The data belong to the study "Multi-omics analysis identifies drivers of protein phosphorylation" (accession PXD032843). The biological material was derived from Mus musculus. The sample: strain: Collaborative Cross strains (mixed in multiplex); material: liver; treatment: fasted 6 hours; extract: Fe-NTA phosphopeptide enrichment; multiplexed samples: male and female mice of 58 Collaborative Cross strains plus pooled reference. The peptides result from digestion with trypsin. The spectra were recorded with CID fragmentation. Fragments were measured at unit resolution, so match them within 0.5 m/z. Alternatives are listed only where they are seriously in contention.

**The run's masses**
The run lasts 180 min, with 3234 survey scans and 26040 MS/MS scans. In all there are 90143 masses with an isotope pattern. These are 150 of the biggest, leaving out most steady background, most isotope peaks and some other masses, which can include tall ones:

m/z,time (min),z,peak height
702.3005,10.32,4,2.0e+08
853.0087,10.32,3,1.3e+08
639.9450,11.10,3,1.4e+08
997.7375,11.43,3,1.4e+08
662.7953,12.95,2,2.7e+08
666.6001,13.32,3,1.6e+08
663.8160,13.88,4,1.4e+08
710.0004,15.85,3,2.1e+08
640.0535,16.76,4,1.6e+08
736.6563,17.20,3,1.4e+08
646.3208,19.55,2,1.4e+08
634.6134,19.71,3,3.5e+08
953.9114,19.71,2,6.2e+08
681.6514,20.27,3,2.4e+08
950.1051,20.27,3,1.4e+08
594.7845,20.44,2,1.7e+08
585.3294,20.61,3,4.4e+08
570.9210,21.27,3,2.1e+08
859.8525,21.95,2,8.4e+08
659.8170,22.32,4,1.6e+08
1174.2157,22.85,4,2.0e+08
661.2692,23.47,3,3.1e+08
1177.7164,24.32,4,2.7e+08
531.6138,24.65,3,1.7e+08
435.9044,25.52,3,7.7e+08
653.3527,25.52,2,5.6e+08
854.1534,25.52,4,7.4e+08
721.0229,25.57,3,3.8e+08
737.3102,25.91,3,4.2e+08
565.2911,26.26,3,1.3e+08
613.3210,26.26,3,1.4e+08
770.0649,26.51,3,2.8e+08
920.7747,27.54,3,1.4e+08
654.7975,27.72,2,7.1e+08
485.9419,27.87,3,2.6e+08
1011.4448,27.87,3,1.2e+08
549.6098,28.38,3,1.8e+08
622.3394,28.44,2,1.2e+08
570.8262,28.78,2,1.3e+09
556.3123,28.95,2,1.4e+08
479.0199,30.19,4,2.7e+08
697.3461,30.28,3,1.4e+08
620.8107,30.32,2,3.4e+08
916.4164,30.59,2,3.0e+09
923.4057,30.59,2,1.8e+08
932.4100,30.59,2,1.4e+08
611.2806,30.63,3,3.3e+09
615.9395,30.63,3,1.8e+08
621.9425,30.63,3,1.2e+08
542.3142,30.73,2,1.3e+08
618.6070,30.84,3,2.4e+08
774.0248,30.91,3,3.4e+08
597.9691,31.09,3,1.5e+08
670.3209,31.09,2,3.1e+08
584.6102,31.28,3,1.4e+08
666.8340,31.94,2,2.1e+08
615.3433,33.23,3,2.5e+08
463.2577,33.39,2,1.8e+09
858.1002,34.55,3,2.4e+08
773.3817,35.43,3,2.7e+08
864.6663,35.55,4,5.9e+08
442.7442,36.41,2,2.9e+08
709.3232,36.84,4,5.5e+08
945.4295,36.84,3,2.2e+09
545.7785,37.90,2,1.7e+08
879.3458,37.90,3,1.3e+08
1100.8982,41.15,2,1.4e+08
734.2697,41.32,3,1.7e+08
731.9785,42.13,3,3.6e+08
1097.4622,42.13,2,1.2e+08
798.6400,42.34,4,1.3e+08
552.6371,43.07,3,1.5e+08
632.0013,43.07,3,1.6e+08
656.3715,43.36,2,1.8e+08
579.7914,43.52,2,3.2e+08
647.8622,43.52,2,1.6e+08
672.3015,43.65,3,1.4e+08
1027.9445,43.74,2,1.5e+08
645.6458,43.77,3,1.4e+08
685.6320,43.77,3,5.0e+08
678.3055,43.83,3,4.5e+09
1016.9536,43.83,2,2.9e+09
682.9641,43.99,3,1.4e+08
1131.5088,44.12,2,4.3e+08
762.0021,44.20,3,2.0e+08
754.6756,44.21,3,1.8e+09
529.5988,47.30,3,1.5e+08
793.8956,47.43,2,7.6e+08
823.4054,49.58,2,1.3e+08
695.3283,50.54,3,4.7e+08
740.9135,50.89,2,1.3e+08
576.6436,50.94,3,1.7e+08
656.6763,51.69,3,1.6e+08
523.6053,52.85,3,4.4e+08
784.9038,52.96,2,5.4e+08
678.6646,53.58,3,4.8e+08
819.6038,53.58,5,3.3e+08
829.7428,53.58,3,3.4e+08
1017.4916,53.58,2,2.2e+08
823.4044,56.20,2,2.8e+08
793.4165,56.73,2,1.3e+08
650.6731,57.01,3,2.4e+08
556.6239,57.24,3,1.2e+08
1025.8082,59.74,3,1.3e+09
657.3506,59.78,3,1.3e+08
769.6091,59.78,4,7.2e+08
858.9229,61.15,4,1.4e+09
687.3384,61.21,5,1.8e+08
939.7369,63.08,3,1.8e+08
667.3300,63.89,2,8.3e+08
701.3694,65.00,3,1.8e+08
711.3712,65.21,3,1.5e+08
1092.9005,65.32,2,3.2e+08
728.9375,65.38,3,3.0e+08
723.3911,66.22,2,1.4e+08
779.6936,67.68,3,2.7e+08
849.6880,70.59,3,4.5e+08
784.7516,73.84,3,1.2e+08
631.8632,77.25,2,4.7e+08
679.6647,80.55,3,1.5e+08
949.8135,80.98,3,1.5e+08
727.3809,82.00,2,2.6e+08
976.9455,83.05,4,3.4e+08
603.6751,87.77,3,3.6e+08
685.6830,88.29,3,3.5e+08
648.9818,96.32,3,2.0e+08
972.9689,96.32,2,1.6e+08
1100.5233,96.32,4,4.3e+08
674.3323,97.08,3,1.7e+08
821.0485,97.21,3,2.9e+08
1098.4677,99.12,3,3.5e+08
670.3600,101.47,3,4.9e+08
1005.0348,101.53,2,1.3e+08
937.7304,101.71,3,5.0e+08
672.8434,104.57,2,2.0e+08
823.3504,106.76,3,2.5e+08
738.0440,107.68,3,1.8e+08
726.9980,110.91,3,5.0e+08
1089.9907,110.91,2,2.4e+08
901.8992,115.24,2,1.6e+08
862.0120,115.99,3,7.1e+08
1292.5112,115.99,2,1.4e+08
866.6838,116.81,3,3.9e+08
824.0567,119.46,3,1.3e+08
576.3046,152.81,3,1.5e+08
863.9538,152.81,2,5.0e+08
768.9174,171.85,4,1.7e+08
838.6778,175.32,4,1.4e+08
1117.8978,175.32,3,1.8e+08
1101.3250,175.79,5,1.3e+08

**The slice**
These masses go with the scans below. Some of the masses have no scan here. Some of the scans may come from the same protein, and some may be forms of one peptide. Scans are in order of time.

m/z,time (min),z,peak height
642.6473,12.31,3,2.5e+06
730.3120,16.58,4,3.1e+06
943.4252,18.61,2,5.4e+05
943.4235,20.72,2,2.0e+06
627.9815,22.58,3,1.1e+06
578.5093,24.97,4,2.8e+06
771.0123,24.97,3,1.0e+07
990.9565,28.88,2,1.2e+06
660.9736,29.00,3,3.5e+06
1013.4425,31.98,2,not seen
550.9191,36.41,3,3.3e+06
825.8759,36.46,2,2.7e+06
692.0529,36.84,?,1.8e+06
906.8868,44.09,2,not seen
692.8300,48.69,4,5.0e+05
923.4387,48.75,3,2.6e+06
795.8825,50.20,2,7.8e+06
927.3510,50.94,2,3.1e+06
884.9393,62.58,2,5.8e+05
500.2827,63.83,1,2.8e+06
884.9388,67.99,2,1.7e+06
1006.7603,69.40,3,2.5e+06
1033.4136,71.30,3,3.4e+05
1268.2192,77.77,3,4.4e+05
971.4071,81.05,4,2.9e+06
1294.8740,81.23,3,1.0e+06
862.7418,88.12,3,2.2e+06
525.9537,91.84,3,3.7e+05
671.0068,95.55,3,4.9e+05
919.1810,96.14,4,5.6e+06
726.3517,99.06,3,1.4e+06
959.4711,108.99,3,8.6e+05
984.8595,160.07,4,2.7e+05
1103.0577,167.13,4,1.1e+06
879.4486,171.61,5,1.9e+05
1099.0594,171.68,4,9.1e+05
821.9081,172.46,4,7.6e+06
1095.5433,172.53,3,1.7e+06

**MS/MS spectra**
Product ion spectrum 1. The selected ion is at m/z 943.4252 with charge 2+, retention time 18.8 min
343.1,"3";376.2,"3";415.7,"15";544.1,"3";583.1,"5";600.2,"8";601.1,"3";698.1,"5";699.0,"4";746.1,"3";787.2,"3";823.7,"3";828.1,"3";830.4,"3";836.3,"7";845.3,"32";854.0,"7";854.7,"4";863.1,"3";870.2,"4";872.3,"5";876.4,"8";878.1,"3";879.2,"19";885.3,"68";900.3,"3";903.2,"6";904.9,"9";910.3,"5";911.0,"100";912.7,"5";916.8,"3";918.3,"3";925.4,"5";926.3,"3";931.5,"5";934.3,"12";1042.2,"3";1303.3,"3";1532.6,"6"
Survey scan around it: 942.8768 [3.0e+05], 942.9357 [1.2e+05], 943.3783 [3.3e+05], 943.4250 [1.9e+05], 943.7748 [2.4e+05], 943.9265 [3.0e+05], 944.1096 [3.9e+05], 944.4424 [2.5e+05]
Peptide candidates: {"(tmt)-SASS(ph)SQELGEEEPAR": "30%", "(tmt)-S(ph)ASSSQELGEEEPAR": "25%", "(tmt)-SASSS(ph)QELGEEEPAR": "20%", "(tmt)-SAS(ph)SSQELGEEEPAR": "20%"}
Source protein: Protein Shroom1 (Shroom1, Q5SX79)
Identified fragments for the first candidate: 343.1 = y3; 544.1 = b4-H3PO4; 787.2 = y7; 900.3 = y8; 934.3 = prec-H2O(2+)

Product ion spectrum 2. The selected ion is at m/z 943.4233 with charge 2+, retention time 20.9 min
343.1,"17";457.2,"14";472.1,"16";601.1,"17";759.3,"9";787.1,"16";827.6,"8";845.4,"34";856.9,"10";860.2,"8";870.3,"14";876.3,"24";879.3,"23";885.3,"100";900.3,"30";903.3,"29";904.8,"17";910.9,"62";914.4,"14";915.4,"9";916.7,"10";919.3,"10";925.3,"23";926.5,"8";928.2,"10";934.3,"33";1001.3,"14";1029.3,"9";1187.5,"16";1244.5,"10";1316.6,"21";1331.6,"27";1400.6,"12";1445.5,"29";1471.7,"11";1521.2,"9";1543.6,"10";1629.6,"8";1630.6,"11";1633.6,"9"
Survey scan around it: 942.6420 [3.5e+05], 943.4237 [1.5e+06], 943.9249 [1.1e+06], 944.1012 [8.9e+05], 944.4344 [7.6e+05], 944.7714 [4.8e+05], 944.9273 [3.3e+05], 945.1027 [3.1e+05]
Peptide candidates: {"(tmt)-SAS(ph)SSQELGEEEPAR": "70%", "(tmt)-S(ph)ASSSQELGEEEPAR": "15%", "(tmt)-SASS(ph)SQELGEEEPAR": "5%"}
Source protein: Protein Shroom1 (Shroom1, Q5SX79)
Identified fragments for the first candidate: 343.1 = y3; 457.2 = b3-H3PO4; 472.1 = y4; 601.1 = y5; 759.3 = b6-H3PO4; 787.1 = y7; 900.3 = y8; 934.3 = prec-H2O(2+); 1001.3 = b8-H3PO4; 1029.3 = y9; 1187.5 = b10-H3PO4; 1244.5 = y11; 1331.6 = y12; 1400.6 = y13-H3PO4; 1445.5 = b12-H3PO4; 1471.7 = y14-H3PO4; 1543.6 = b12

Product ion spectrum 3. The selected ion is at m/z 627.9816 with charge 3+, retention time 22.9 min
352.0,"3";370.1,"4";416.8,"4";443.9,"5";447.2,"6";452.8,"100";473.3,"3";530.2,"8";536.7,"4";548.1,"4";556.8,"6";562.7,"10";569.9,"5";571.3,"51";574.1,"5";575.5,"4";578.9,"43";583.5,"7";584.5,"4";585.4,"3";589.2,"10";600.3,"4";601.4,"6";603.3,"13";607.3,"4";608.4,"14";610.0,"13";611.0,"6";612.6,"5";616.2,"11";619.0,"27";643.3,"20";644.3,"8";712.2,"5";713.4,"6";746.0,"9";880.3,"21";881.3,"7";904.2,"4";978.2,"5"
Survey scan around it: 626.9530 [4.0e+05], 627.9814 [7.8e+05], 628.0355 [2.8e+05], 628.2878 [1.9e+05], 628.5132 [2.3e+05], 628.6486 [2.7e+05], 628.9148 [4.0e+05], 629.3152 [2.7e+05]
Peptide candidates: {"(tmt)-RNC(cam)EDPAS(ph)PVAK(tmt)": "75%", "something unlisted": "25%"}
Source protein: tRNA-specific adenosine deaminase 1 (Adat1, Q9JHI2), if the peptide is right
Identified fragments: 447.2 = y2; 452.8 = b5(2+); 536.7 = b7(2+); 562.7 = y9-H3PO4(2+); 571.3 = b8-H3PO4(2+); 643.3 = y4; 644.3 = y4+i; 880.3 = y7-H3PO4; 904.2 = b5

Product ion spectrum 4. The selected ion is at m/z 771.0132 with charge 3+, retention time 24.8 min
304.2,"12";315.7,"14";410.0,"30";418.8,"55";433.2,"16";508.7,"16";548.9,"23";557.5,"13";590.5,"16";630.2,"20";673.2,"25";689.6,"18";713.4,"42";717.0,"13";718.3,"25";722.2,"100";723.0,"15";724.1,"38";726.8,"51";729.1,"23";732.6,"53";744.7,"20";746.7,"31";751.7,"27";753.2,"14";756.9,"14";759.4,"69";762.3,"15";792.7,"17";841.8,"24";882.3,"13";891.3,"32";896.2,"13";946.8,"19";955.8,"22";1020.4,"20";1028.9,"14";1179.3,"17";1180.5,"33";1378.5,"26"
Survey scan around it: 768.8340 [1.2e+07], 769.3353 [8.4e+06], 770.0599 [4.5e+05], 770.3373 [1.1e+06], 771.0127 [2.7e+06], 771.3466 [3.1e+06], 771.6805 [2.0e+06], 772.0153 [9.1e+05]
Peptide candidates: {"(tmt)-ERDHS(ph)PTPSVFNSDEER": "90%"}
Source protein: Pre-mRNA 3'-end-processing factor FIP1 (Fip1l1, Q9D824)
Identified fragments: 304.2 = y2; 315.7 = b3(2+); 418.8 = b5-H3PO4(2+); 433.2 = y3; 590.5 = y10(2+); 630.2 = b3; 689.6 = y12(2+); 713.4 = b16(3+); 724.1 = y13-H3PO4(2+); 792.7 = y14-H3PO4(2+); 841.8 = y14(2+); 882.3 = b13(2+); 891.3 = b14-H3PO4(2+); 896.2 = y7; 955.8 = b15-H3PO4(2+); 1020.4 = b16-H3PO4(2+); 1179.3 = y10

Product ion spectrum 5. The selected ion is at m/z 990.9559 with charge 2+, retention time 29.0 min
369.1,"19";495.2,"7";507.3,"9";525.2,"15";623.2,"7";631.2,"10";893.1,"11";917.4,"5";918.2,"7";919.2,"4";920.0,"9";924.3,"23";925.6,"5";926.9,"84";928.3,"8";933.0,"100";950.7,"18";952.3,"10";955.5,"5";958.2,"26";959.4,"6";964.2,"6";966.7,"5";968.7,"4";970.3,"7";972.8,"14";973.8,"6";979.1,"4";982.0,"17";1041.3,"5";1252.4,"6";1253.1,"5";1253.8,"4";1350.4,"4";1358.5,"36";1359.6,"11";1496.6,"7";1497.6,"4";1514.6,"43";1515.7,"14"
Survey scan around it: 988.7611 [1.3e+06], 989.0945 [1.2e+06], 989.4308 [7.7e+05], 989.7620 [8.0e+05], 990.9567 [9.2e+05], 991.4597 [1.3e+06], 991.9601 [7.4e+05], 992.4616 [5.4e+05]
Peptide candidates: {"(tmt)-LC(cam)QPQNATTDSS(ph)PPR": "85%", "(tmt)-LC(cam)QPQNATTDS(ph)SPPR": "5%"}
Source protein: RNA polymerase II elongation factor ELL (Ell, O08856)
Identified fragments for the first candidate: 369.1 = y3; 525.2 = y5-H3PO4; 623.2 = y5; 631.2 = b3; 952.3 = b6-H2O; 970.3 = b6; 982.0 = prec-H2O(2+); 1041.3 = b7; 1252.4 = y12-H3PO4; 1350.4 = y12; 1358.5 = b10; 1359.6 = b10+i; 1514.6 = b12-H3PO4; 1515.7 = b12-H3PO4+i

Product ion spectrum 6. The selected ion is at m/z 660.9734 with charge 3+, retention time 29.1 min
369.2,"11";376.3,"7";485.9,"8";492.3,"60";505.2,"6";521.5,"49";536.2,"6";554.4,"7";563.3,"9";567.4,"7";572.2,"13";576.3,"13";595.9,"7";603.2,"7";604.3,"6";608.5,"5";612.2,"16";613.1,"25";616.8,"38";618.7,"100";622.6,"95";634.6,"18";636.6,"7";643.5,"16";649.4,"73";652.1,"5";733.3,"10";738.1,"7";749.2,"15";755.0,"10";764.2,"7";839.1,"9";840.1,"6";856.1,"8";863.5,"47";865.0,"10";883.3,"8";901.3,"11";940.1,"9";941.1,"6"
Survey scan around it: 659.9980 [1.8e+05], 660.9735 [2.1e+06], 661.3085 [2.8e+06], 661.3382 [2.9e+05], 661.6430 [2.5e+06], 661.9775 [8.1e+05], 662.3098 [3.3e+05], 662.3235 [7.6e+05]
Peptide candidates: {"(tmt)-LC(cam)QPQNATTDSS(ph)PPR": "80%", "(tmt)-LC(cam)QPQNATTDS(ph)SPPR": "10%"}
Source protein: RNA polymerase II elongation factor ELL (Ell, O08856)
Identified fragments for the first candidate: 369.2 = y3; 521.5 = b7(2+); 536.2 = y4; 563.3 = y10(2+); 572.2 = b8(2+); 603.2 = a3; 613.1 = b3-H2O or b9-H2O(2+); 622.6 = b9(2+); 738.1 = y6; 839.1 = y7; 840.1 = y7+i; 940.1 = y8; 941.1 = y8+i

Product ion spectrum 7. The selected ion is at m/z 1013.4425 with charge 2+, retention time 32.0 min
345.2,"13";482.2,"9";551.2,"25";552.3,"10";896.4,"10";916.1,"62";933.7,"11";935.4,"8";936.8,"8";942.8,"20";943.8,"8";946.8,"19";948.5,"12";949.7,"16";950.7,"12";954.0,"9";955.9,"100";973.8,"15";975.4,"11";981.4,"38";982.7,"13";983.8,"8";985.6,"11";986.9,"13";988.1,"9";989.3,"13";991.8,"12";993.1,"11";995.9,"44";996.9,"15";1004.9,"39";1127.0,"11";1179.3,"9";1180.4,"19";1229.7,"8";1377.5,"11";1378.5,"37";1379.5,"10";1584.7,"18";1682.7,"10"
Peptide candidates: {"(tmt)-DHS(ph)PTPSVFNSDEER": "80%", "(tmt)-DHSPT(ph)PSVFNSDEER": "5%", "something unlisted": "15%"}
Source protein: Pre-mRNA 3'-end-processing factor FIP1 (Fip1l1, Q9D824)
Identified fragments for the first candidate: 345.2 = b1; 482.2 = b2; 551.2 = b3-H3PO4; 552.3 = b3-H3PO4+i; 896.4 = y7; 995.9 = y8; 996.9 = y8+i; 1004.9 = prec-H2O(2+); 1377.5 = y12

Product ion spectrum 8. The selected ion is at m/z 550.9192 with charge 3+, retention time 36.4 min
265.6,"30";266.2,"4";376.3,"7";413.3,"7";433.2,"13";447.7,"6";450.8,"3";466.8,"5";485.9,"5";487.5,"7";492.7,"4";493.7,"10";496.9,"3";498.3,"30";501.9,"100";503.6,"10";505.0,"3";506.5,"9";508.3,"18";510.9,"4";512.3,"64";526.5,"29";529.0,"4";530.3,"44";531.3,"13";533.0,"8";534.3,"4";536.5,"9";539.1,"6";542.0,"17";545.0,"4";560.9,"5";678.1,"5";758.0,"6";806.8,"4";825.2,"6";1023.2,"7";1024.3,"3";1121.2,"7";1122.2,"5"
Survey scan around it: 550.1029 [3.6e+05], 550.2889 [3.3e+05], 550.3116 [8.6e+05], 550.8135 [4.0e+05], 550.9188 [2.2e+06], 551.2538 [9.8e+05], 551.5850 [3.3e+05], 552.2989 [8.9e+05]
Peptide candidates: {"(tmt)-QC(cam)C(cam)FS(ph)EPGK(tmt)": "99%"}
Source protein: Protein Shroom1 (Shroom1, Q5SX79)
Identified fragments: 265.6 = y3(2+); 376.3 = y1; 433.2 = y2; 447.7 = b5-H3PO4(2+); 496.9 = b5(2+); 512.3 = b6-H3PO4(2+) or y3-H2O; 530.3 = y3; 531.3 = y3+i; 545.0 = prec-H2O(3+); 560.9 = b7-H3PO4(2+); 678.1 = b3; 825.2 = b4; 1023.2 = b6-H3PO4; 1024.3 = b6-H3PO4+i; 1121.2 = b6; 1122.2 = b6+i

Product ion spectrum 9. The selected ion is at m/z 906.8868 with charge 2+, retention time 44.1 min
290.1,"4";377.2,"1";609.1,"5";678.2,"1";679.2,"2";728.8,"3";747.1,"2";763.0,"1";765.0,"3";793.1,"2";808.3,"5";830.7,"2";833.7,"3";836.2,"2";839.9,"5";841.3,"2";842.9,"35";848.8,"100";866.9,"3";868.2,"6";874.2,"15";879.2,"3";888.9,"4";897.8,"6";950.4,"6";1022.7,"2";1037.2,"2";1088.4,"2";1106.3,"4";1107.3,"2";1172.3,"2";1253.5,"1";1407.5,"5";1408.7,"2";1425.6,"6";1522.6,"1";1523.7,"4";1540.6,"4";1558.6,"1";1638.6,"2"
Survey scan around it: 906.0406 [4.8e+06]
Peptide candidates: {"(tmt)-FSSQEAASS(ph)FGDDR": "95%", "(tmt)-FSSQEAAS(ph)SFGDDR": "5%"}
Source protein: Propionyl-CoA carboxylase alpha chain, mitochondrial (Pcca, Q91ZA3)
Identified fragments for the first candidate: 290.1 = y2; 609.1 = y5; 678.2 = y6-H3PO4; 679.2 = b4; 765.0 = y7-H3PO4; 808.3 = b5; 836.2 = y8-H3PO4; 879.2 = b6; 897.8 = prec-H2O(2+); 950.4 = b7; 1106.3 = b9-H3PO4; 1107.3 = b9-H3PO4+i; 1253.5 = b10-H3PO4; 1425.6 = b12-H3PO4; 1523.7 = b12; 1540.6 = b13-H3PO4; 1638.6 = b13

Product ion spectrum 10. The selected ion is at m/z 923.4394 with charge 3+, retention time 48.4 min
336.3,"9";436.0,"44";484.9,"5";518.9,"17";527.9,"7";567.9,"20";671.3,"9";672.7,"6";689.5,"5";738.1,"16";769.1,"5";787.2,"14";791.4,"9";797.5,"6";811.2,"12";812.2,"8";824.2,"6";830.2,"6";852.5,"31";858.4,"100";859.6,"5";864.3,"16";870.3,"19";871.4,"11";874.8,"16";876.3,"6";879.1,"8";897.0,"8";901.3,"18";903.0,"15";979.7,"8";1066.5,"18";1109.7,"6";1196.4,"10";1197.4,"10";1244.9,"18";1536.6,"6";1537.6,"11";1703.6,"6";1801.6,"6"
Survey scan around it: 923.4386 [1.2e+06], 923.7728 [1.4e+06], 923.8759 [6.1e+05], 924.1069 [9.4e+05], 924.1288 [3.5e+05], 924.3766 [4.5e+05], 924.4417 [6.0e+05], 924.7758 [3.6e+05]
Peptide candidates: {"(tmt)-EAK(tmt)T(ph)PS(ph)PQDSQGLPTSTSYR": "85%", "something unlisted": "15%"}
Source protein: Protein Shroom1 (Shroom1, Q5SX79)
Identified fragments: 436.0 = b4-H3PO4(2+); 567.9 = b6-H3PO4(2+); 738.1 = b9-H3PO4(2+); 769.1 = y14(2+); 787.2 = b3 or b9(2+); 811.2 = y7; 830.2 = b10(2+); 852.5 = y15(2+); 870.3 = b4-H3PO4; 871.4 = b4-H3PO4+i; 901.3 = y16(2+); 979.7 = b13(2+); 1196.4 = y11; 1536.6 = y14; 1703.6 = y15

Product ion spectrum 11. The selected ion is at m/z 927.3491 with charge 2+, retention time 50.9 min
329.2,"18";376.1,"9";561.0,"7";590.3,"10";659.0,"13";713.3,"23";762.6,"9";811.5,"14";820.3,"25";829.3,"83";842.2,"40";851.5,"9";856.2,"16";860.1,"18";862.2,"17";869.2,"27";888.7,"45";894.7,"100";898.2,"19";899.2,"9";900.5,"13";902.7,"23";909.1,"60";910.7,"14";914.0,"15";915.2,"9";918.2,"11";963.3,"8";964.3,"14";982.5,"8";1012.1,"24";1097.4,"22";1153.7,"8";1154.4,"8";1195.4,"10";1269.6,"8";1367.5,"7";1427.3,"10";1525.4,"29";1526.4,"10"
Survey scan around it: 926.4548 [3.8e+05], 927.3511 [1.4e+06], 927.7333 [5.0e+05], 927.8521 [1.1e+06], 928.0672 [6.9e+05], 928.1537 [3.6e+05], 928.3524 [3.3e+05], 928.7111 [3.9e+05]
Peptide candidates: {"(tmt)-VPSSLEGS(ph)EGDGDT(ph)D": "98%"}
Source protein: Pseudouridylate synthase 1 homolog (Pus1, Q9WU56)
Identified fragments: 329.2 = b1; 561.0 = y6-H3PO4; 659.0 = y6; 713.3 = b5; 842.2 = b6; 914.0 = y9-H3PO4; 918.2 = prec-H2O(2+); 1012.1 = y9; 1097.4 = b9-H3PO4; 1154.4 = b10-H3PO4; 1195.4 = b9; 1269.6 = b11-H3PO4; 1367.5 = b11; 1427.3 = y14-H3PO4; 1525.4 = y14; 1526.4 = y14+i

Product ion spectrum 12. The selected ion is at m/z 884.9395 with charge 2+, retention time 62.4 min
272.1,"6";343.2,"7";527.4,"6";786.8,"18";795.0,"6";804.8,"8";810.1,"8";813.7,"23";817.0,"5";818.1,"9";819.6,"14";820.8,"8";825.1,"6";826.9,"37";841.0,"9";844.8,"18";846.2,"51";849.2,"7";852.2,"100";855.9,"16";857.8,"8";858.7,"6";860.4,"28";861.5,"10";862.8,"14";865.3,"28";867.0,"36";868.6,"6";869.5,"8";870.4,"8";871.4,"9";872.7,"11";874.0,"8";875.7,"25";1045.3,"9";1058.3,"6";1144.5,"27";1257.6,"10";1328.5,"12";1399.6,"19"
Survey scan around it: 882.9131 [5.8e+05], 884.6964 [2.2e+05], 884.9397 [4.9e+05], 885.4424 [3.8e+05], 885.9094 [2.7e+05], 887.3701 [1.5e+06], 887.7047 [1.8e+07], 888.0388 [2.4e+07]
Peptide candidates: {"(tmt)-LASGSSELAVGES(ph)PR": "99%"}
Source protein: Sorting nexin 7 (Snx7, F8WI30)
Identified fragments: 272.1 = y2; 343.2 = b1; 527.4 = y5-H3PO4; 795.0 = y7; 875.7 = prec-H2O(2+); 1045.3 = b9; 1144.5 = b10; 1257.6 = y13-H3PO4; 1328.5 = y14-H3PO4; 1399.6 = b13-H3PO4

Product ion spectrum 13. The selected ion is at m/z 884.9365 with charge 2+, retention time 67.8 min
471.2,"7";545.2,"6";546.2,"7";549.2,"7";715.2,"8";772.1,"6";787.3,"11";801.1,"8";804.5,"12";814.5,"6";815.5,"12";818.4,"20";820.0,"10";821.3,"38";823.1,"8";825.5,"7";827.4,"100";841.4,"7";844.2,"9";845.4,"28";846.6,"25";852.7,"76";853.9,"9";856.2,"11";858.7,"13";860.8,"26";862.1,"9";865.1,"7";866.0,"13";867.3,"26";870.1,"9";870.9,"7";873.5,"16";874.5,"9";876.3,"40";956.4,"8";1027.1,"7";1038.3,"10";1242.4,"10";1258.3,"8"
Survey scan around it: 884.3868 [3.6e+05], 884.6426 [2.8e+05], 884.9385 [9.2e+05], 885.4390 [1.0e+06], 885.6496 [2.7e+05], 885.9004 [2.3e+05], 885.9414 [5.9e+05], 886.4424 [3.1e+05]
Peptide candidates: {"(tmt)-LASGS(ph)SELAVGESPR": "20%", "(tmt)-LASGSS(ph)ELAVGESPR": "20%", "(tmt)-LAS(ph)GSSELAVGESPR": "20%", "(tmt)-EGQTRS(ph)GSARPGTR": "10%", "something unlisted": "30%"}
Source protein: Sorting nexin 7 (Snx7, F8WI30), if the peptide is right
Identified fragments for the first candidate: 471.2 = y4-NH3; 545.2 = y5; 715.2 = y7; 876.3 = prec-H2O(2+); 956.4 = b8-H3PO4

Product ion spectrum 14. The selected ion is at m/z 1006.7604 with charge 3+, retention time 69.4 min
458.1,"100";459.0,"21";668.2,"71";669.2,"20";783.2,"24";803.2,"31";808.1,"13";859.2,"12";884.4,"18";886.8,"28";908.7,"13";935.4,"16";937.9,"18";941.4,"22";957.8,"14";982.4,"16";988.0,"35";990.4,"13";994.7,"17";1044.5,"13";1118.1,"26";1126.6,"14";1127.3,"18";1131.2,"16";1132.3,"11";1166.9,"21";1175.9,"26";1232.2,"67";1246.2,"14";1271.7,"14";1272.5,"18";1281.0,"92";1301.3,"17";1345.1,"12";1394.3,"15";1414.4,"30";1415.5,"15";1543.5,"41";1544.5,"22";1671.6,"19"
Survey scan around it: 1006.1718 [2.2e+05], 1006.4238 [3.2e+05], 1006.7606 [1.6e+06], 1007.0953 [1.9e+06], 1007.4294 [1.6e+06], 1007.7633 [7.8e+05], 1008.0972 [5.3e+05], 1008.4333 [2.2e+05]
Peptide candidates: {"(tmt)-ESEEVS(ph)DSELEQTDSC(cam)TDPLPEGR": "50%", "(tmt)-ESEEVSDS(ph)ELEQTDSC(cam)TDPLPEGR": "25%", "(tmt)-ES(ph)EEVSDSELEQTDSC(cam)TDPLPEGR": "20%"}
Source protein: Poly(A)-specific ribonuclease PARN (Parn, Q8VDG3)
Identified fragments for the first candidate: 458.1 = y4; 459.0 = y4+i; 668.2 = y6; 669.2 = y6+i; 783.2 = y7; 803.2 = b5; 859.2 = y15(2+); 884.4 = y8; 886.8 = b13(2+); 935.4 = b14-H2O(2+); 988.0 = b15(2+); 1044.5 = y9; 1118.1 = b17(2+); 1127.3 = b18-H3PO4(2+); 1131.2 = y10; 1132.3 = y10+i; 1166.9 = b18-H2O(2+); 1175.9 = b18(2+); 1232.2 = b20-H3PO4(2+); 1281.0 = b20(2+); 1301.3 = b9; 1345.1 = b22-H3PO4(2+); 1394.3 = b22(2+); 1414.4 = b10; 1415.5 = b10+i; 1543.5 = b11; 1544.5 = b11+i; 1671.6 = b12

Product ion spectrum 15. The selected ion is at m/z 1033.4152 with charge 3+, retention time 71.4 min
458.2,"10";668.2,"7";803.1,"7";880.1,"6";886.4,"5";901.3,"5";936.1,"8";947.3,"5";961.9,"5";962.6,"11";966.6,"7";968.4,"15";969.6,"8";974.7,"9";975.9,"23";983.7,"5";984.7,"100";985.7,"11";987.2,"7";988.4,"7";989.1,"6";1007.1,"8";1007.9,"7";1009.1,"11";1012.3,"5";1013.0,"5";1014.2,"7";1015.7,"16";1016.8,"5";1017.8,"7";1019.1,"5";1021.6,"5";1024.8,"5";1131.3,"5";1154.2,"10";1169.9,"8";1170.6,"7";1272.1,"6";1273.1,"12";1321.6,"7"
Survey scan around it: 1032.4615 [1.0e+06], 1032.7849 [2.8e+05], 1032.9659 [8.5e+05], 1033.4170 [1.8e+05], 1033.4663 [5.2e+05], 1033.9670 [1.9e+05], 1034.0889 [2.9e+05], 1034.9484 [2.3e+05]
Peptide candidates: {"(tmt)-ESEEVS(ph)DS(ph)ELEQTDSC(cam)TDPLPEGR": "15%", "(tmt)-ES(ph)EEVSDS(ph)ELEQTDSC(cam)TDPLPEGR": "10%", "(tmt)-ESEEVS(ph)DSELEQTDSC(cam)T(ph)DPLPEGR": "10%", "(tmt)-ESEEVSDS(ph)ELEQTDSC(cam)T(ph)DPLPEGR": "5%", "something unlisted": "60%"}
Source protein: Poly(A)-specific ribonuclease PARN (Parn, Q8VDG3), if the peptide is right
Identified fragments for the first candidate: 458.2 = y4; 668.2 = y6; 984.7 = b14(2+); 987.2 = b7-H3PO4; 1015.7 = y18-H3PO4(2+); 1131.3 = y10; 1154.2 = b8-H3PO4; 1272.1 = b20-H3PO4(2+); 1321.6 = y23-H3PO4(2+)

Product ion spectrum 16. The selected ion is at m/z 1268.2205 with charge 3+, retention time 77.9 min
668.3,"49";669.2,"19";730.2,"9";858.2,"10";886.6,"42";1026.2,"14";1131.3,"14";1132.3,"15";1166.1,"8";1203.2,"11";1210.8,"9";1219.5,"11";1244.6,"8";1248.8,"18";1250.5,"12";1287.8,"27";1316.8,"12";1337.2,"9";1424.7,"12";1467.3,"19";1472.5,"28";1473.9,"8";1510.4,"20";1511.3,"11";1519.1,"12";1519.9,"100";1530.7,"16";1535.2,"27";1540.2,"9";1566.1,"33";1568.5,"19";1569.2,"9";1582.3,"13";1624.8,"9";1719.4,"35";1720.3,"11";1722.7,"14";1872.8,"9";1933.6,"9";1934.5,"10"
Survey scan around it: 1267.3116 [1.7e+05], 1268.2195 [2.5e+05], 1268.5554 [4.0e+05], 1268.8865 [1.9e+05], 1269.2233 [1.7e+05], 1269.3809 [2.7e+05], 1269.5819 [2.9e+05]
Peptide candidates: {"(tmt)-EAALEDRESEEVS(ph)DSELEQTDSC(cam)TDPLPEGR": "25%", "(tmt)-EAALEDRESEEVSDS(ph)ELEQTDSC(cam)TDPLPEGR": "10%", "(tmt)-EAALEDRESEEVSDSELEQT(ph)DSC(cam)TDPLPEGR": "10%", "(tmt)-EAALEDRES(ph)EEVSDSELEQTDSC(cam)TDPLPEGR": "5%", "something unlisted": "50%"}
Source protein: Poly(A)-specific ribonuclease PARN (Parn, Q8VDG3), if the peptide is right
Identified fragments for the first candidate: 668.3 = y6; 669.2 = y6+i; 858.2 = b6; 886.6 = b14-H3PO4(2+); 1131.3 = y10; 1219.5 = b19-H2O(2+); 1287.8 = b21-H3PO4(2+); 1519.1 = b25-H3PO4(2+); 1530.7 = y26(2+); 1568.5 = b25(2+); 1722.7 = y30(2+); 1933.6 = y17; 1934.5 = y17+i

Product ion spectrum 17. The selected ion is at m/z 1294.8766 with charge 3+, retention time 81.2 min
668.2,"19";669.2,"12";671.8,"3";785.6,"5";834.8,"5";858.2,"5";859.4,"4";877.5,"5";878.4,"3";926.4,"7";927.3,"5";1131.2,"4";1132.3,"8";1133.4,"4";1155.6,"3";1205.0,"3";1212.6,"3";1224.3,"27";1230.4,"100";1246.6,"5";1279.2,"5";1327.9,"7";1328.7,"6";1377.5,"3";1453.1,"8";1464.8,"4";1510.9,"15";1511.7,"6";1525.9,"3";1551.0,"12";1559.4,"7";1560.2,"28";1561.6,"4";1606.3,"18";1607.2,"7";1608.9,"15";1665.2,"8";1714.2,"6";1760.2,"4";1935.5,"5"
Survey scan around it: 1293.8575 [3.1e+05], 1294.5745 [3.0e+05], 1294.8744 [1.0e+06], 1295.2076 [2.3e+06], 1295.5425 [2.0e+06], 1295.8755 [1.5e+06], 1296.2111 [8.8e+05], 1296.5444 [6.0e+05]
Peptide candidates: {"(tmt)-EAALEDRES(ph)EEVS(ph)DSELEQTDSC(cam)TDPLPEGR": "65%", "(tmt)-EAALEDRES(ph)EEVSDS(ph)ELEQTDSC(cam)TDPLPEGR": "15%", "(tmt)-EAALEDRESEEVS(ph)DS(ph)ELEQTDSC(cam)TDPLPEGR": "5%", "something unlisted": "15%"}
Source protein: Poly(A)-specific ribonuclease PARN (Parn, Q8VDG3)
Identified fragments for the first candidate: 668.2 = y6; 671.8 = b10-H3PO4(2+); 785.6 = b12-H3PO4(2+); 926.4 = b14-H3PO4(2+); 1155.6 = b18-H3PO4(2+); 1212.6 = b9-H3PO4; 1246.6 = y11; 1327.9 = b21-H3PO4(2+); 1551.0 = b24(2+); 1559.4 = b25-H3PO4(2+); 1561.6 = y26-H2O(2+)

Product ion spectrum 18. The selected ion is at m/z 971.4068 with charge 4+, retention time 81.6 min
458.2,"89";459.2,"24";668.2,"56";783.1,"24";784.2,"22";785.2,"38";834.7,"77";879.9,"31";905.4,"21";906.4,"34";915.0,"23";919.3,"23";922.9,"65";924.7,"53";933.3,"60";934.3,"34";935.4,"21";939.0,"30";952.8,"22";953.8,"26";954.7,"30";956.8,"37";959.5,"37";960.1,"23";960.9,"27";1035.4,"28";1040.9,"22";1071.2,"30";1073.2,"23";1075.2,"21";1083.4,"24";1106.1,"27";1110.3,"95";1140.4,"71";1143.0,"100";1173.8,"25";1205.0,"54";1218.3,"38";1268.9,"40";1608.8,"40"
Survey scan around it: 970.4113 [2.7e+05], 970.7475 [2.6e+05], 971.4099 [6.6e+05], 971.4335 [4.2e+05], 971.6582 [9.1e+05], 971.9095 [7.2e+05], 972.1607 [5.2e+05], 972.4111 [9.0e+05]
Peptide candidates: {"(tmt)-EAALEDRES(ph)EEVSDS(ph)ELEQTDSC(cam)TDPLPEGR": "15%", "(tmt)-EAALEDRES(ph)EEVSDSELEQTDS(ph)C(cam)TDPLPEGR": "15%", "(tmt)-EAALEDRES(ph)EEVSDSELEQTDSC(cam)T(ph)DPLPEGR": "10%", "(tmt)-EAALEDRESEEVS(ph)DS(ph)ELEQTDSC(cam)TDPLPEGR": "10%", "something unlisted": "50%"}
Source protein: Poly(A)-specific ribonuclease PARN (Parn, Q8VDG3), if the peptide is right
Identified fragments for the first candidate: 458.2 = y4; 459.2 = y4+i; 668.2 = y6; 783.1 = y7; 785.2 = b11(2+) or b12-H3PO4(2+); 834.7 = b12(2+); 915.0 = y16-H2O(2+); 1083.4 = b16(2+); 1140.4 = b17(2+); 1173.8 = y21-H3PO4(2+); 1268.9 = b19(2+)

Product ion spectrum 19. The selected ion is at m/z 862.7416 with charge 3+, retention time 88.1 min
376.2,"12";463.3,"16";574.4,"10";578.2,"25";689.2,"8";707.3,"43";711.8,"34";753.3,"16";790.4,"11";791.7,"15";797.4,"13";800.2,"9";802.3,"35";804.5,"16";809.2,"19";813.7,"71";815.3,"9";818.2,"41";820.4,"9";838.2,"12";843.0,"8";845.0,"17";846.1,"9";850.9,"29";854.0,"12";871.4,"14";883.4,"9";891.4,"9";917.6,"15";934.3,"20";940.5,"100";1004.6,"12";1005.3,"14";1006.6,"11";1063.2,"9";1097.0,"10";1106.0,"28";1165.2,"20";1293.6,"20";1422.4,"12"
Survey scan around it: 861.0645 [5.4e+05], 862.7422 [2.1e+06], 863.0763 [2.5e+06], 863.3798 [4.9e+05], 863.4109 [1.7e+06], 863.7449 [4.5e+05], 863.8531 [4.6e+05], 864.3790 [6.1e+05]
Peptide candidates: {"(tmt)-SWANNS(ph)PVQETENLEDSK(tmt)": "98%"}
Source protein: tRNA-specific adenosine deaminase 1 (Adat1, Q9JHI2)
Identified fragments: 376.2 = y1; 463.3 = y2; 578.2 = y3; 689.2 = y4-H2O; 707.3 = y4; 711.8 = b10(2+) or y10(2+); 753.3 = b11-H2O(2+); 802.3 = b5; 809.2 = y12(2+); 818.2 = b12-H2O(2+); 820.4 = y5; 871.4 = b6-H3PO4; 891.4 = b14-H3PO4(2+); 934.3 = y6; 940.5 = b14(2+); 1005.3 = b15(2+); 1097.0 = b17-H2O(2+); 1106.0 = b17(2+); 1165.2 = b8; 1293.6 = y9 or b9; 1422.4 = b10

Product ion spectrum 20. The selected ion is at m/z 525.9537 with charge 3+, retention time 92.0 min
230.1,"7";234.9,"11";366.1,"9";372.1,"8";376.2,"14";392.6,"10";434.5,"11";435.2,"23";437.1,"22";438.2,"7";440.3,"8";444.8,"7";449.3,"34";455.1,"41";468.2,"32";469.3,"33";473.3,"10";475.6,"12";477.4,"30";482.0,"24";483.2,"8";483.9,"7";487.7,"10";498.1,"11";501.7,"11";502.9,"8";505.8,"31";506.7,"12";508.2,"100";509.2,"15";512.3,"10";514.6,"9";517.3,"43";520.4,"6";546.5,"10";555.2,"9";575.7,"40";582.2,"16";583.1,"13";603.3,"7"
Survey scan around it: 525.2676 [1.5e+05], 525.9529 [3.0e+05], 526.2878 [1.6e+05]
Peptide candidates: {"(tmt)-LGQSVS(ph)LNPPVR": "55%", "(tmt)-LGQS(ph)VSLNPPVR": "35%"}
Source protein: GTP-binding protein REM 1 (Rem1, O35929)
Identified fragments for the first candidate: 234.9 = y4(2+); 392.6 = b6-H3PO4(2+); 468.2 = y4; 498.1 = b7(2+); 505.8 = b8-H3PO4(2+); 582.2 = y5

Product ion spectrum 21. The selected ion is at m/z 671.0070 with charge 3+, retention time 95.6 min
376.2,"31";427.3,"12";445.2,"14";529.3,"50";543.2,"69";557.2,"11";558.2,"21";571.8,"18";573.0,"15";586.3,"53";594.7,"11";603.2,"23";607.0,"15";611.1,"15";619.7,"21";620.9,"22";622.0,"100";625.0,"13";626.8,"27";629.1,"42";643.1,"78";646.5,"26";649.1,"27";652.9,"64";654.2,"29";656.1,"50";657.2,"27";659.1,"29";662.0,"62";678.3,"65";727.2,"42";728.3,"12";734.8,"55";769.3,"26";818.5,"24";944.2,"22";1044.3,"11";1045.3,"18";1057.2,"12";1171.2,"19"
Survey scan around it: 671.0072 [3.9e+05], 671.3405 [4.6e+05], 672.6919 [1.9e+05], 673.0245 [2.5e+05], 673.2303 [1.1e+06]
Peptide candidates: {"(tmt)-DEEPEDINIAIS(ph)K(tmt)": "99%"}
Source protein: Keratinocyte-associated transmembrane protein 2 (Kct2, Q8K201) (or a close relative)
Identified fragments: 376.2 = y1; 445.2 = y2-H3PO4; 529.3 = b7(2+); 543.2 = y2; 558.2 = y3-H3PO4; 586.3 = b8(2+); 603.2 = b3; 643.1 = b9(2+); 656.1 = y3 or y9(2+); 678.3 = b10(2+); 727.2 = y4; 728.3 = y4+i; 734.8 = b11(2+); 769.3 = y11(2+) or b12-H3PO4(2+); 818.5 = b12(2+); 944.2 = b6; 1057.2 = b7; 1171.2 = b8

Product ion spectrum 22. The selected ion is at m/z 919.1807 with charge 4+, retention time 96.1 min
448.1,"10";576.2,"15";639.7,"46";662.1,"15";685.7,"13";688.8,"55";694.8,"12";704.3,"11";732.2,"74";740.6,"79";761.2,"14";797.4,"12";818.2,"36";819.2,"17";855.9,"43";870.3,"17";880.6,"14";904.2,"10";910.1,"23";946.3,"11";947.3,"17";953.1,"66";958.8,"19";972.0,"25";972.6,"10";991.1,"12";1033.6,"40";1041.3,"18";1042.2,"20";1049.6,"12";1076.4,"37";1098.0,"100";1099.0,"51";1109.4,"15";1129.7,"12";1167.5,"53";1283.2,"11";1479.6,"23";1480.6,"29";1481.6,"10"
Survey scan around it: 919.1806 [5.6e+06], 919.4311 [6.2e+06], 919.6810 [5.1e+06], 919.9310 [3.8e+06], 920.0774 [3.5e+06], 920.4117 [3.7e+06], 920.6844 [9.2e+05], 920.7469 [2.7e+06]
Peptide candidates: {"(tmt)-RK(tmt)DSSEDEFSAGS(ph)FLPSGEYQGGQQC(cam)LR": "65%", "(tmt)-RK(tmt)DSSEDEFS(ph)AGSFLPSGEYQGGQQC(cam)LR": "10%", "(tmt)-RK(tmt)DSS(ph)EDEFSAGSFLPSGEYQGGQQC(cam)LR": "5%", "(tmt)-RK(tmt)DS(ph)SEDEFSAGSFLPSGEYQGGQQC(cam)LR": "5%"}
Source protein: FERM, RhoGEF and pleckstrin domain protein 2 (Farp2, D3Z4C0)
Identified fragments for the first candidate: 448.1 = y3; 576.2 = y4; 662.1 = b14-H3PO4(3+); 704.3 = y5; 732.2 = b16-H3PO4(3+) or b15(3+); 740.6 = y13(2+); 761.2 = y6; 818.2 = y7; 819.2 = y7+i; 855.9 = b11(2+) or b19(3+); 870.3 = y15(2+); 910.1 = b20(3+); 946.3 = y8; 972.0 = b22(3+); 1033.6 = b24(3+); 1041.3 = b14(2+); 1076.4 = b25(3+); 1098.0 = b15(2+); 1109.4 = y9; 1129.7 = b26(3+); 1167.5 = b27(3+); 1283.2 = b19(2+); 1479.6 = y13

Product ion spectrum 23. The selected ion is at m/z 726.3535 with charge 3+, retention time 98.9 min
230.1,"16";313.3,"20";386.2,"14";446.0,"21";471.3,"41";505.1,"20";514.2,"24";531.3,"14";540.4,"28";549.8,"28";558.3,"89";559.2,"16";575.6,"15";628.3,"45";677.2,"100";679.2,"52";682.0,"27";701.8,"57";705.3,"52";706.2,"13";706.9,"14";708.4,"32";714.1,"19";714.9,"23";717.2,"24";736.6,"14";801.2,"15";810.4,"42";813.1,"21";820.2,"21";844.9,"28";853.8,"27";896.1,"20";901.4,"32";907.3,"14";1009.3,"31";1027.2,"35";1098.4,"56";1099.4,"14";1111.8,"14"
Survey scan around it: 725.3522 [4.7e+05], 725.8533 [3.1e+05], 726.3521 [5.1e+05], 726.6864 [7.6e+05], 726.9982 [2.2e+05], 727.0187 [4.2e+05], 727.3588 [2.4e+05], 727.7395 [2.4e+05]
Peptide candidates: unassigned

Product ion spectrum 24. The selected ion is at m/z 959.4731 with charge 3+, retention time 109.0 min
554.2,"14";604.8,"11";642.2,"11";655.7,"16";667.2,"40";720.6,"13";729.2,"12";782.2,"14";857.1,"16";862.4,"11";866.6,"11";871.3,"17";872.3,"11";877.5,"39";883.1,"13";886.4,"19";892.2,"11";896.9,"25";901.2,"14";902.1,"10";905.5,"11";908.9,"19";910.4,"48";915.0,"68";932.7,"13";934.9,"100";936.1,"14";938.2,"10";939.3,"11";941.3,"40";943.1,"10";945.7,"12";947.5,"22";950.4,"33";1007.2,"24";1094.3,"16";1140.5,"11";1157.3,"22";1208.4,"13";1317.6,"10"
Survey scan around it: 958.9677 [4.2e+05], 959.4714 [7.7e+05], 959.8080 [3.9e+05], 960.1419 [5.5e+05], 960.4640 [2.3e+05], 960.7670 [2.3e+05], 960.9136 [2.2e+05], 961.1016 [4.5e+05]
Peptide candidates: {"(tmt)-GLLETQSLS(ph)STELNSGPADLGNAHR": "25%", "(tmt)-GLLETQS(ph)LSSTELNSGPADLGNAHR": "20%", "(tmt)-GLLETQSLSS(ph)TELNSGPADLGNAHR": "20%", "(tmt)-GLLETQSLSST(ph)ELNSGPADLGNAHR": "15%", "something unlisted": "20%"}
Source protein: Protein Shroom1 (Shroom1, Q5SX79), if the peptide is right
Identified fragments for the first candidate: 554.2 = y5; 604.8 = y12(2+); 642.2 = b4; 667.2 = y6; 729.2 = b12-H3PO4(2+); 782.2 = y7; 871.3 = b6; 872.3 = b6+i; 886.4 = b15-H3PO4(2+); 892.2 = b14(2+); 915.0 = b16-H3PO4(2+); 941.3 = b7-NH3; 950.4 = y9; 1007.2 = y10; 1094.3 = y11; 1140.5 = b9-H3PO4; 1208.4 = y12

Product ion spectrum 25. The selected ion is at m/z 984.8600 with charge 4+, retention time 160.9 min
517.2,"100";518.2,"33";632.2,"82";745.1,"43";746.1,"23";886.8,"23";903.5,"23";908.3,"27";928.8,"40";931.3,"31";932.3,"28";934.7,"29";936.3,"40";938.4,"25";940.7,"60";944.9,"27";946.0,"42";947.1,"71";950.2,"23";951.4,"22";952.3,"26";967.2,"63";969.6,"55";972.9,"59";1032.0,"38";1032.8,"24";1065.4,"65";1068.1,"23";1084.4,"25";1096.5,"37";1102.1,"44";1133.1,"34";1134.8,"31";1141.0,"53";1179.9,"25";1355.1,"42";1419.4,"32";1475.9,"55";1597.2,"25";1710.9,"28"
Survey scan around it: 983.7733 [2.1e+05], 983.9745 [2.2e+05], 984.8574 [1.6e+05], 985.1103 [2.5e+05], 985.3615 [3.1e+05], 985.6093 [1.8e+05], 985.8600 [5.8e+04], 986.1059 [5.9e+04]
Peptide candidates: none found

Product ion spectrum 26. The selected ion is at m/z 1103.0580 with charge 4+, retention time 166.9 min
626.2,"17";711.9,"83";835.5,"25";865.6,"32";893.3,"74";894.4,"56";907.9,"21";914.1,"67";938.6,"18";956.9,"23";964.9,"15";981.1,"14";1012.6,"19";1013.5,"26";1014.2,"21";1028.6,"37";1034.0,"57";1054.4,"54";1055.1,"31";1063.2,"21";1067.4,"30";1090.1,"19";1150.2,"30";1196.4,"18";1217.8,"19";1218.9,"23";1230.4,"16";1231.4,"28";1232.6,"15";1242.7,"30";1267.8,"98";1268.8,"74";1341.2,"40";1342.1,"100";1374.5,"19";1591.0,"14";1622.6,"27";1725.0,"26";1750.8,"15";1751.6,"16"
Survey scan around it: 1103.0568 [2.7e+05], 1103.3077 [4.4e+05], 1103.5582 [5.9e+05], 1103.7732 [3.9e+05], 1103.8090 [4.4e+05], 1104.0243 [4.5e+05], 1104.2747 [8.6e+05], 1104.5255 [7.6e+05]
Peptide candidates: {"(tmt)-K(tmt)LDDQS(ph)EDEALELEGPLIM(ox)PGSGSIYSSPGLYSK(tmt)": "90%"}
Source protein: Fermitin family homolog 2 (Fermt2, Q8CIB5)
Identified fragments: 626.2 = y3; 835.5 = b10(2+); 893.3 = y6; 907.9 = b12-H3PO4(2+); 938.6 = y16(2+); 956.9 = b12(2+); 1028.6 = b14-H3PO4(2+); 1067.4 = y8; 1218.9 = b18-H3PO4(2+); 1267.8 = b18(2+); 1341.2 = b19(2+); 1622.6 = b26-H3PO4(2+)

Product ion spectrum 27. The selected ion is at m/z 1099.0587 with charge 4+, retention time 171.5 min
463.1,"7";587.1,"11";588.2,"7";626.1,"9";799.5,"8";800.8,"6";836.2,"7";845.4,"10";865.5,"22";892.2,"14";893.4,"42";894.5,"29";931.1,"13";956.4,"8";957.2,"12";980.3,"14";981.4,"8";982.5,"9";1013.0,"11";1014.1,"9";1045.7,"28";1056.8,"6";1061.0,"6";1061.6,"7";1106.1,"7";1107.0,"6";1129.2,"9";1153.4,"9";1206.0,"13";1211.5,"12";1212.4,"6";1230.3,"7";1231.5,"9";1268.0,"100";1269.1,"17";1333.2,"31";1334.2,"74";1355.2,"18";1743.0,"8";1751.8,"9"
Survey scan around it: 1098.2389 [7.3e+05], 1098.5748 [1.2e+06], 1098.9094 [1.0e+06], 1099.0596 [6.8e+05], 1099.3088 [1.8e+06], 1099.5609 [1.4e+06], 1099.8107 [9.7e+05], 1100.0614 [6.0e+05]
Compared with scan 26, this peptide measures about 16.00 Da lighter. The peaks in common include scan 26's b18(2+), y3 and y6. Shifted by that mass, divided by the ion's charge: scan 26's b19(2+) to 1333.2.
Peptide candidates: {"(tmt)-K(tmt)LDDQS(ph)EDEALELEGPLIMPGSGSIYSSPGLYSK(tmt)": "90%"}
Source protein: Fermitin family homolog 2 (Fermt2, Q8CIB5)
Identified fragments: 463.1 = y2; 587.1 = b1; 626.1 = y3; 799.5 = b9(2+); 892.2 = b11(2+); 893.4 = y6; 894.5 = y6+i; 956.4 = b12(2+); 980.3 = y7; 981.4 = y7+i; 1013.0 = b13(2+); 1056.8 = b15-H3PO4(2+); 1211.5 = b17(2+); 1230.3 = y9; 1268.0 = b18(2+); 1333.2 = b19(2+)

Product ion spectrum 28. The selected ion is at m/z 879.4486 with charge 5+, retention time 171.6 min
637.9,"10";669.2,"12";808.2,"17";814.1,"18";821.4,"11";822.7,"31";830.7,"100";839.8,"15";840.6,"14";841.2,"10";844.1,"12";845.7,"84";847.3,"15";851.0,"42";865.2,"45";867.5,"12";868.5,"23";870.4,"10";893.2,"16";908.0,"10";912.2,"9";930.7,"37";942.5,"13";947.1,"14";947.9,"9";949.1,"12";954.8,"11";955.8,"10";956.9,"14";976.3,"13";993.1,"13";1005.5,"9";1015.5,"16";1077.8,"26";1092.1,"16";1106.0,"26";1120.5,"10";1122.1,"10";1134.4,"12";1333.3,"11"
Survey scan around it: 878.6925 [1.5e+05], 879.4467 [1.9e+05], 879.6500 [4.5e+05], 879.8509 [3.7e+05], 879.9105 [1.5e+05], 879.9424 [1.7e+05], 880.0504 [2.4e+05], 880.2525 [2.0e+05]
Peptide candidates: {"(tmt)-K(tmt)LDDQS(ph)EDEALELEGPLIMPGSGSIYSSPGLYSK(tmt)": "45%", "(tmt)-K(tmt)LDDQSEDEALELEGPLIMPGSGSIYSS(ph)PGLYSK(tmt)": "5%", "something unlisted": "50%"}
Source protein: Fermitin family homolog 2 (Fermt2, Q8CIB5), if the peptide is right
Identified fragments for the first candidate: 865.2 = y15(2+); 930.7 = b4 or y16(2+); 1077.8 = b14(2+); 1092.1 = y19(2+); 1106.0 = b15(2+) or b16-H3PO4(2+); 1120.5 = y20(2+); 1333.3 = b19(2+)

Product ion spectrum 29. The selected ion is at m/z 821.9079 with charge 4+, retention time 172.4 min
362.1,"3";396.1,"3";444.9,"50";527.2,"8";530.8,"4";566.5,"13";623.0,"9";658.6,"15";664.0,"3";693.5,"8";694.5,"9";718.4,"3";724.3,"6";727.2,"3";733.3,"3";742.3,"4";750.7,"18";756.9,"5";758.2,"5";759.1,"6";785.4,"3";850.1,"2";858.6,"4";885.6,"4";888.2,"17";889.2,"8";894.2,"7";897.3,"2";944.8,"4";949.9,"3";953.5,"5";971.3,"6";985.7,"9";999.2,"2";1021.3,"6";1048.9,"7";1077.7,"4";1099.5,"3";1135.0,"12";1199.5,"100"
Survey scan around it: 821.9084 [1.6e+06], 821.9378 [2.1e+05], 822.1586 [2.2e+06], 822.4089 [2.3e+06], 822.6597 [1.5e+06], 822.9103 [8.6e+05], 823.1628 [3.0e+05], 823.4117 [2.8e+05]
Peptide candidates: {"(tmt)-QDTPLLYALAAEAEATAHTAEPPS(ph)PPASR": "95%"}
Source protein: Protein Shroom1 (Shroom1, Q5SX79)
Identified fragments: 444.9 = y8(2+); 527.2 = y5; 566.5 = b8(2+); 623.0 = b9(2+); 658.6 = b10(2+); 693.5 = y7-H3PO4; 694.5 = y6; 785.4 = y15(2+); 858.6 = b14(2+); 888.2 = y8; 889.2 = y8+i; 897.3 = b6; 949.9 = y18(2+); 985.7 = y19(2+); 1077.7 = y21(2+); 1135.0 = b20(2+); 1199.5 = b21(2+)

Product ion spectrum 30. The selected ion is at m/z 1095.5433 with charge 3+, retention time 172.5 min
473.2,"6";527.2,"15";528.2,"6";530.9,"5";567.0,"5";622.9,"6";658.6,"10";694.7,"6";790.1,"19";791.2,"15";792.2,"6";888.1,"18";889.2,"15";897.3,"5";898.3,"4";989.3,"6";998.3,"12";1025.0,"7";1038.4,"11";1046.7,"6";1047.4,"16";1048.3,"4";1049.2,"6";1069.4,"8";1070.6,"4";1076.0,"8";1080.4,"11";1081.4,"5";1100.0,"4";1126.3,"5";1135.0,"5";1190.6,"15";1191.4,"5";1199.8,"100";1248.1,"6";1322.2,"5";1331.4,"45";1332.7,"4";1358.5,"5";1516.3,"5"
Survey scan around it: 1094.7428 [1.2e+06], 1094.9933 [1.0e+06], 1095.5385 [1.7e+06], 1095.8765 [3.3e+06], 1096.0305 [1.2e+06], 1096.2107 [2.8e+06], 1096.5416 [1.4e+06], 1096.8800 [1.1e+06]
The same neutral mass as scan 29, at another charge and at about the same time. Shared peaks include that scan's b10(2+), y5 and y8.
Peptide candidates: {"(tmt)-QDTPLLYALAAEAEATAHTAEPPS(ph)PPASR": "90%"}
Source protein: Protein Shroom1 (Shroom1, Q5SX79)
Identified fragments: 473.2 = b2; 527.2 = y5; 528.2 = y5+i; 658.6 = b10(2+); 790.1 = y8-H3PO4; 888.1 = y8

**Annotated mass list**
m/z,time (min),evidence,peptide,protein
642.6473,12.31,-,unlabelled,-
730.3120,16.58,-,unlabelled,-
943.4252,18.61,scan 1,(tmt)-SASS(ph)SQELGEEEPAR (site uncertain),Shroom1
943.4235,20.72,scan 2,(tmt)-SAS(ph)SSQELGEEEPAR (site uncertain),Shroom1
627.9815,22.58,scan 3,(tmt)-RNC(cam)EDPAS(ph)PVAK(tmt) (uncertain),"Adat1, if the peptide is right"
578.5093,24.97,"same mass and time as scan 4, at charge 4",(tmt)-ERDHS(ph)PTPSVFNSDEER,Fip1l1
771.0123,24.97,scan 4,(tmt)-ERDHS(ph)PTPSVFNSDEER,Fip1l1
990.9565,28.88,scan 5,(tmt)-LC(cam)QPQNATTDSS(ph)PPR (site uncertain),Ell
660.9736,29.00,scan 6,(tmt)-LC(cam)QPQNATTDSS(ph)PPR (site uncertain),Ell
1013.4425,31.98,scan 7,(tmt)-DHS(ph)PTPSVFNSDEER (site uncertain),Fip1l1
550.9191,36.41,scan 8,(tmt)-QC(cam)C(cam)FS(ph)EPGK(tmt),Shroom1
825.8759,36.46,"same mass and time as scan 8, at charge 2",(tmt)-QC(cam)C(cam)FS(ph)EPGK(tmt),Shroom1
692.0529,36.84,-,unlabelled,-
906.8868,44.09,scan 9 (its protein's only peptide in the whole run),(tmt)-FSSQEAASS(ph)FGDDR (site uncertain),Pcca (rests on one peptide)
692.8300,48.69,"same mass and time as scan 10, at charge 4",(tmt)-EAK(tmt)T(ph)PS(ph)PQDSQGLPTSTSYR,Shroom1
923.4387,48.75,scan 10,(tmt)-EAK(tmt)T(ph)PS(ph)PQDSQGLPTSTSYR,Shroom1
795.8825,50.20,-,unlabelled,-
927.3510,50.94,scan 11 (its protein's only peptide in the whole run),(tmt)-VPSSLEGS(ph)EGDGDT(ph)D,Pus1 (rests on one peptide)
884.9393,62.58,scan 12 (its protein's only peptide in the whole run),(tmt)-LASGSSELAVGES(ph)PR,Snx7 (rests on one peptide)
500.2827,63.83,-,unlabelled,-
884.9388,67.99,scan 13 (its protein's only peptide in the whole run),(tmt)-LASGS(ph)SELAVGESPR (only a guess),"Snx7, if the peptide is right (rests on one peptide)"
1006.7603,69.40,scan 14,(tmt)-ESEEVS(ph)DSELEQTDSC(cam)TDPLPEGR (site uncertain),Parn
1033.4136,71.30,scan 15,(tmt)-ESEEVS(ph)DS(ph)ELEQTDSC(cam)TDPLPEGR (only a guess),"Parn, if the peptide is right"
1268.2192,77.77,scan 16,(tmt)-EAALEDRESEEVS(ph)DSELEQTDSC(cam)TDPLPEGR (only a guess),"Parn, if the peptide is right"
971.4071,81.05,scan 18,(tmt)-EAALEDRES(ph)EEVSDS(ph)ELEQTDSC(cam)TDPLPEGR (only a guess),"Parn, if the peptide is right"
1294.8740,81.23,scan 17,(tmt)-EAALEDRES(ph)EEVS(ph)DSELEQTDSC(cam)TDPLPEGR (site uncertain),Parn
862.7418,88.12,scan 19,(tmt)-SWANNS(ph)PVQETENLEDSK(tmt),Adat1
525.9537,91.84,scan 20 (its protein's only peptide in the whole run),(tmt)-LGQSVS(ph)LNPPVR (site uncertain),Rem1 (rests on one peptide)
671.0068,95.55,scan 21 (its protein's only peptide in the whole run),(tmt)-DEEPEDINIAIS(ph)K(tmt),Kct2 (or a close relative) (rests on one peptide)
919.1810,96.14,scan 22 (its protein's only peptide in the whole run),(tmt)-RK(tmt)DSSEDEFSAGS(ph)FLPSGEYQGGQQC(cam)LR (site uncertain),Farp2 (rests on one peptide)
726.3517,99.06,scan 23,unlabelled,-
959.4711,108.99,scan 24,(tmt)-GLLETQSLS(ph)STELNSGPADLGNAHR (only a guess),"Shroom1, if the peptide is right"
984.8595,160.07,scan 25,unlabelled,-
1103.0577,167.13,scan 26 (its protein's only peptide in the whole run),(tmt)-K(tmt)LDDQS(ph)EDEALELEGPLIM(ox)PGSGSIYSSPGLYSK(tmt),Fermt2 (rests on one peptide)
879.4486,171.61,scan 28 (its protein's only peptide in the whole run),(tmt)-K(tmt)LDDQS(ph)EDEALELEGPLIMPGSGSIYSSPGLYSK(tmt) (only a guess),"Fermt2, if the peptide is right (rests on one peptide)"
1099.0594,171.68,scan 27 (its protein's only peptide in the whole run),(tmt)-K(tmt)LDDQS(ph)EDEALELEGPLIMPGSGSIYSSPGLYSK(tmt),Fermt2 (rests on one peptide)
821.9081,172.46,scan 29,(tmt)-QDTPLLYALAAEAEATAHTAEPPS(ph)PPASR,Shroom1
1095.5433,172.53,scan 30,(tmt)-QDTPLLYALAAEAEATAHTAEPPS(ph)PPASR,Shroom1

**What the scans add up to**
- Scans 1, 2, 8, 10, 29 and 30: 4 peptides of Protein Shroom1 (Shroom1, Q5SX79). These scans cover residues 110-138, 186-200, 220-228 and 380-399 of its 823 residues. Scan 24 may belong here too.
- Scans 4 and 7: 2 peptides of Pre-mRNA 3'-end-processing factor FIP1 (Fip1l1, Q9D824). These scans cover residues 475-491 of its 581 residues.
- Scans 14 and 17: 2 peptides of Poly(A)-specific ribonuclease PARN (Parn, Q8VDG3). These scans cover residues 561-591 of its 624 residues. Scans 15, 16 and 18 may belong here too.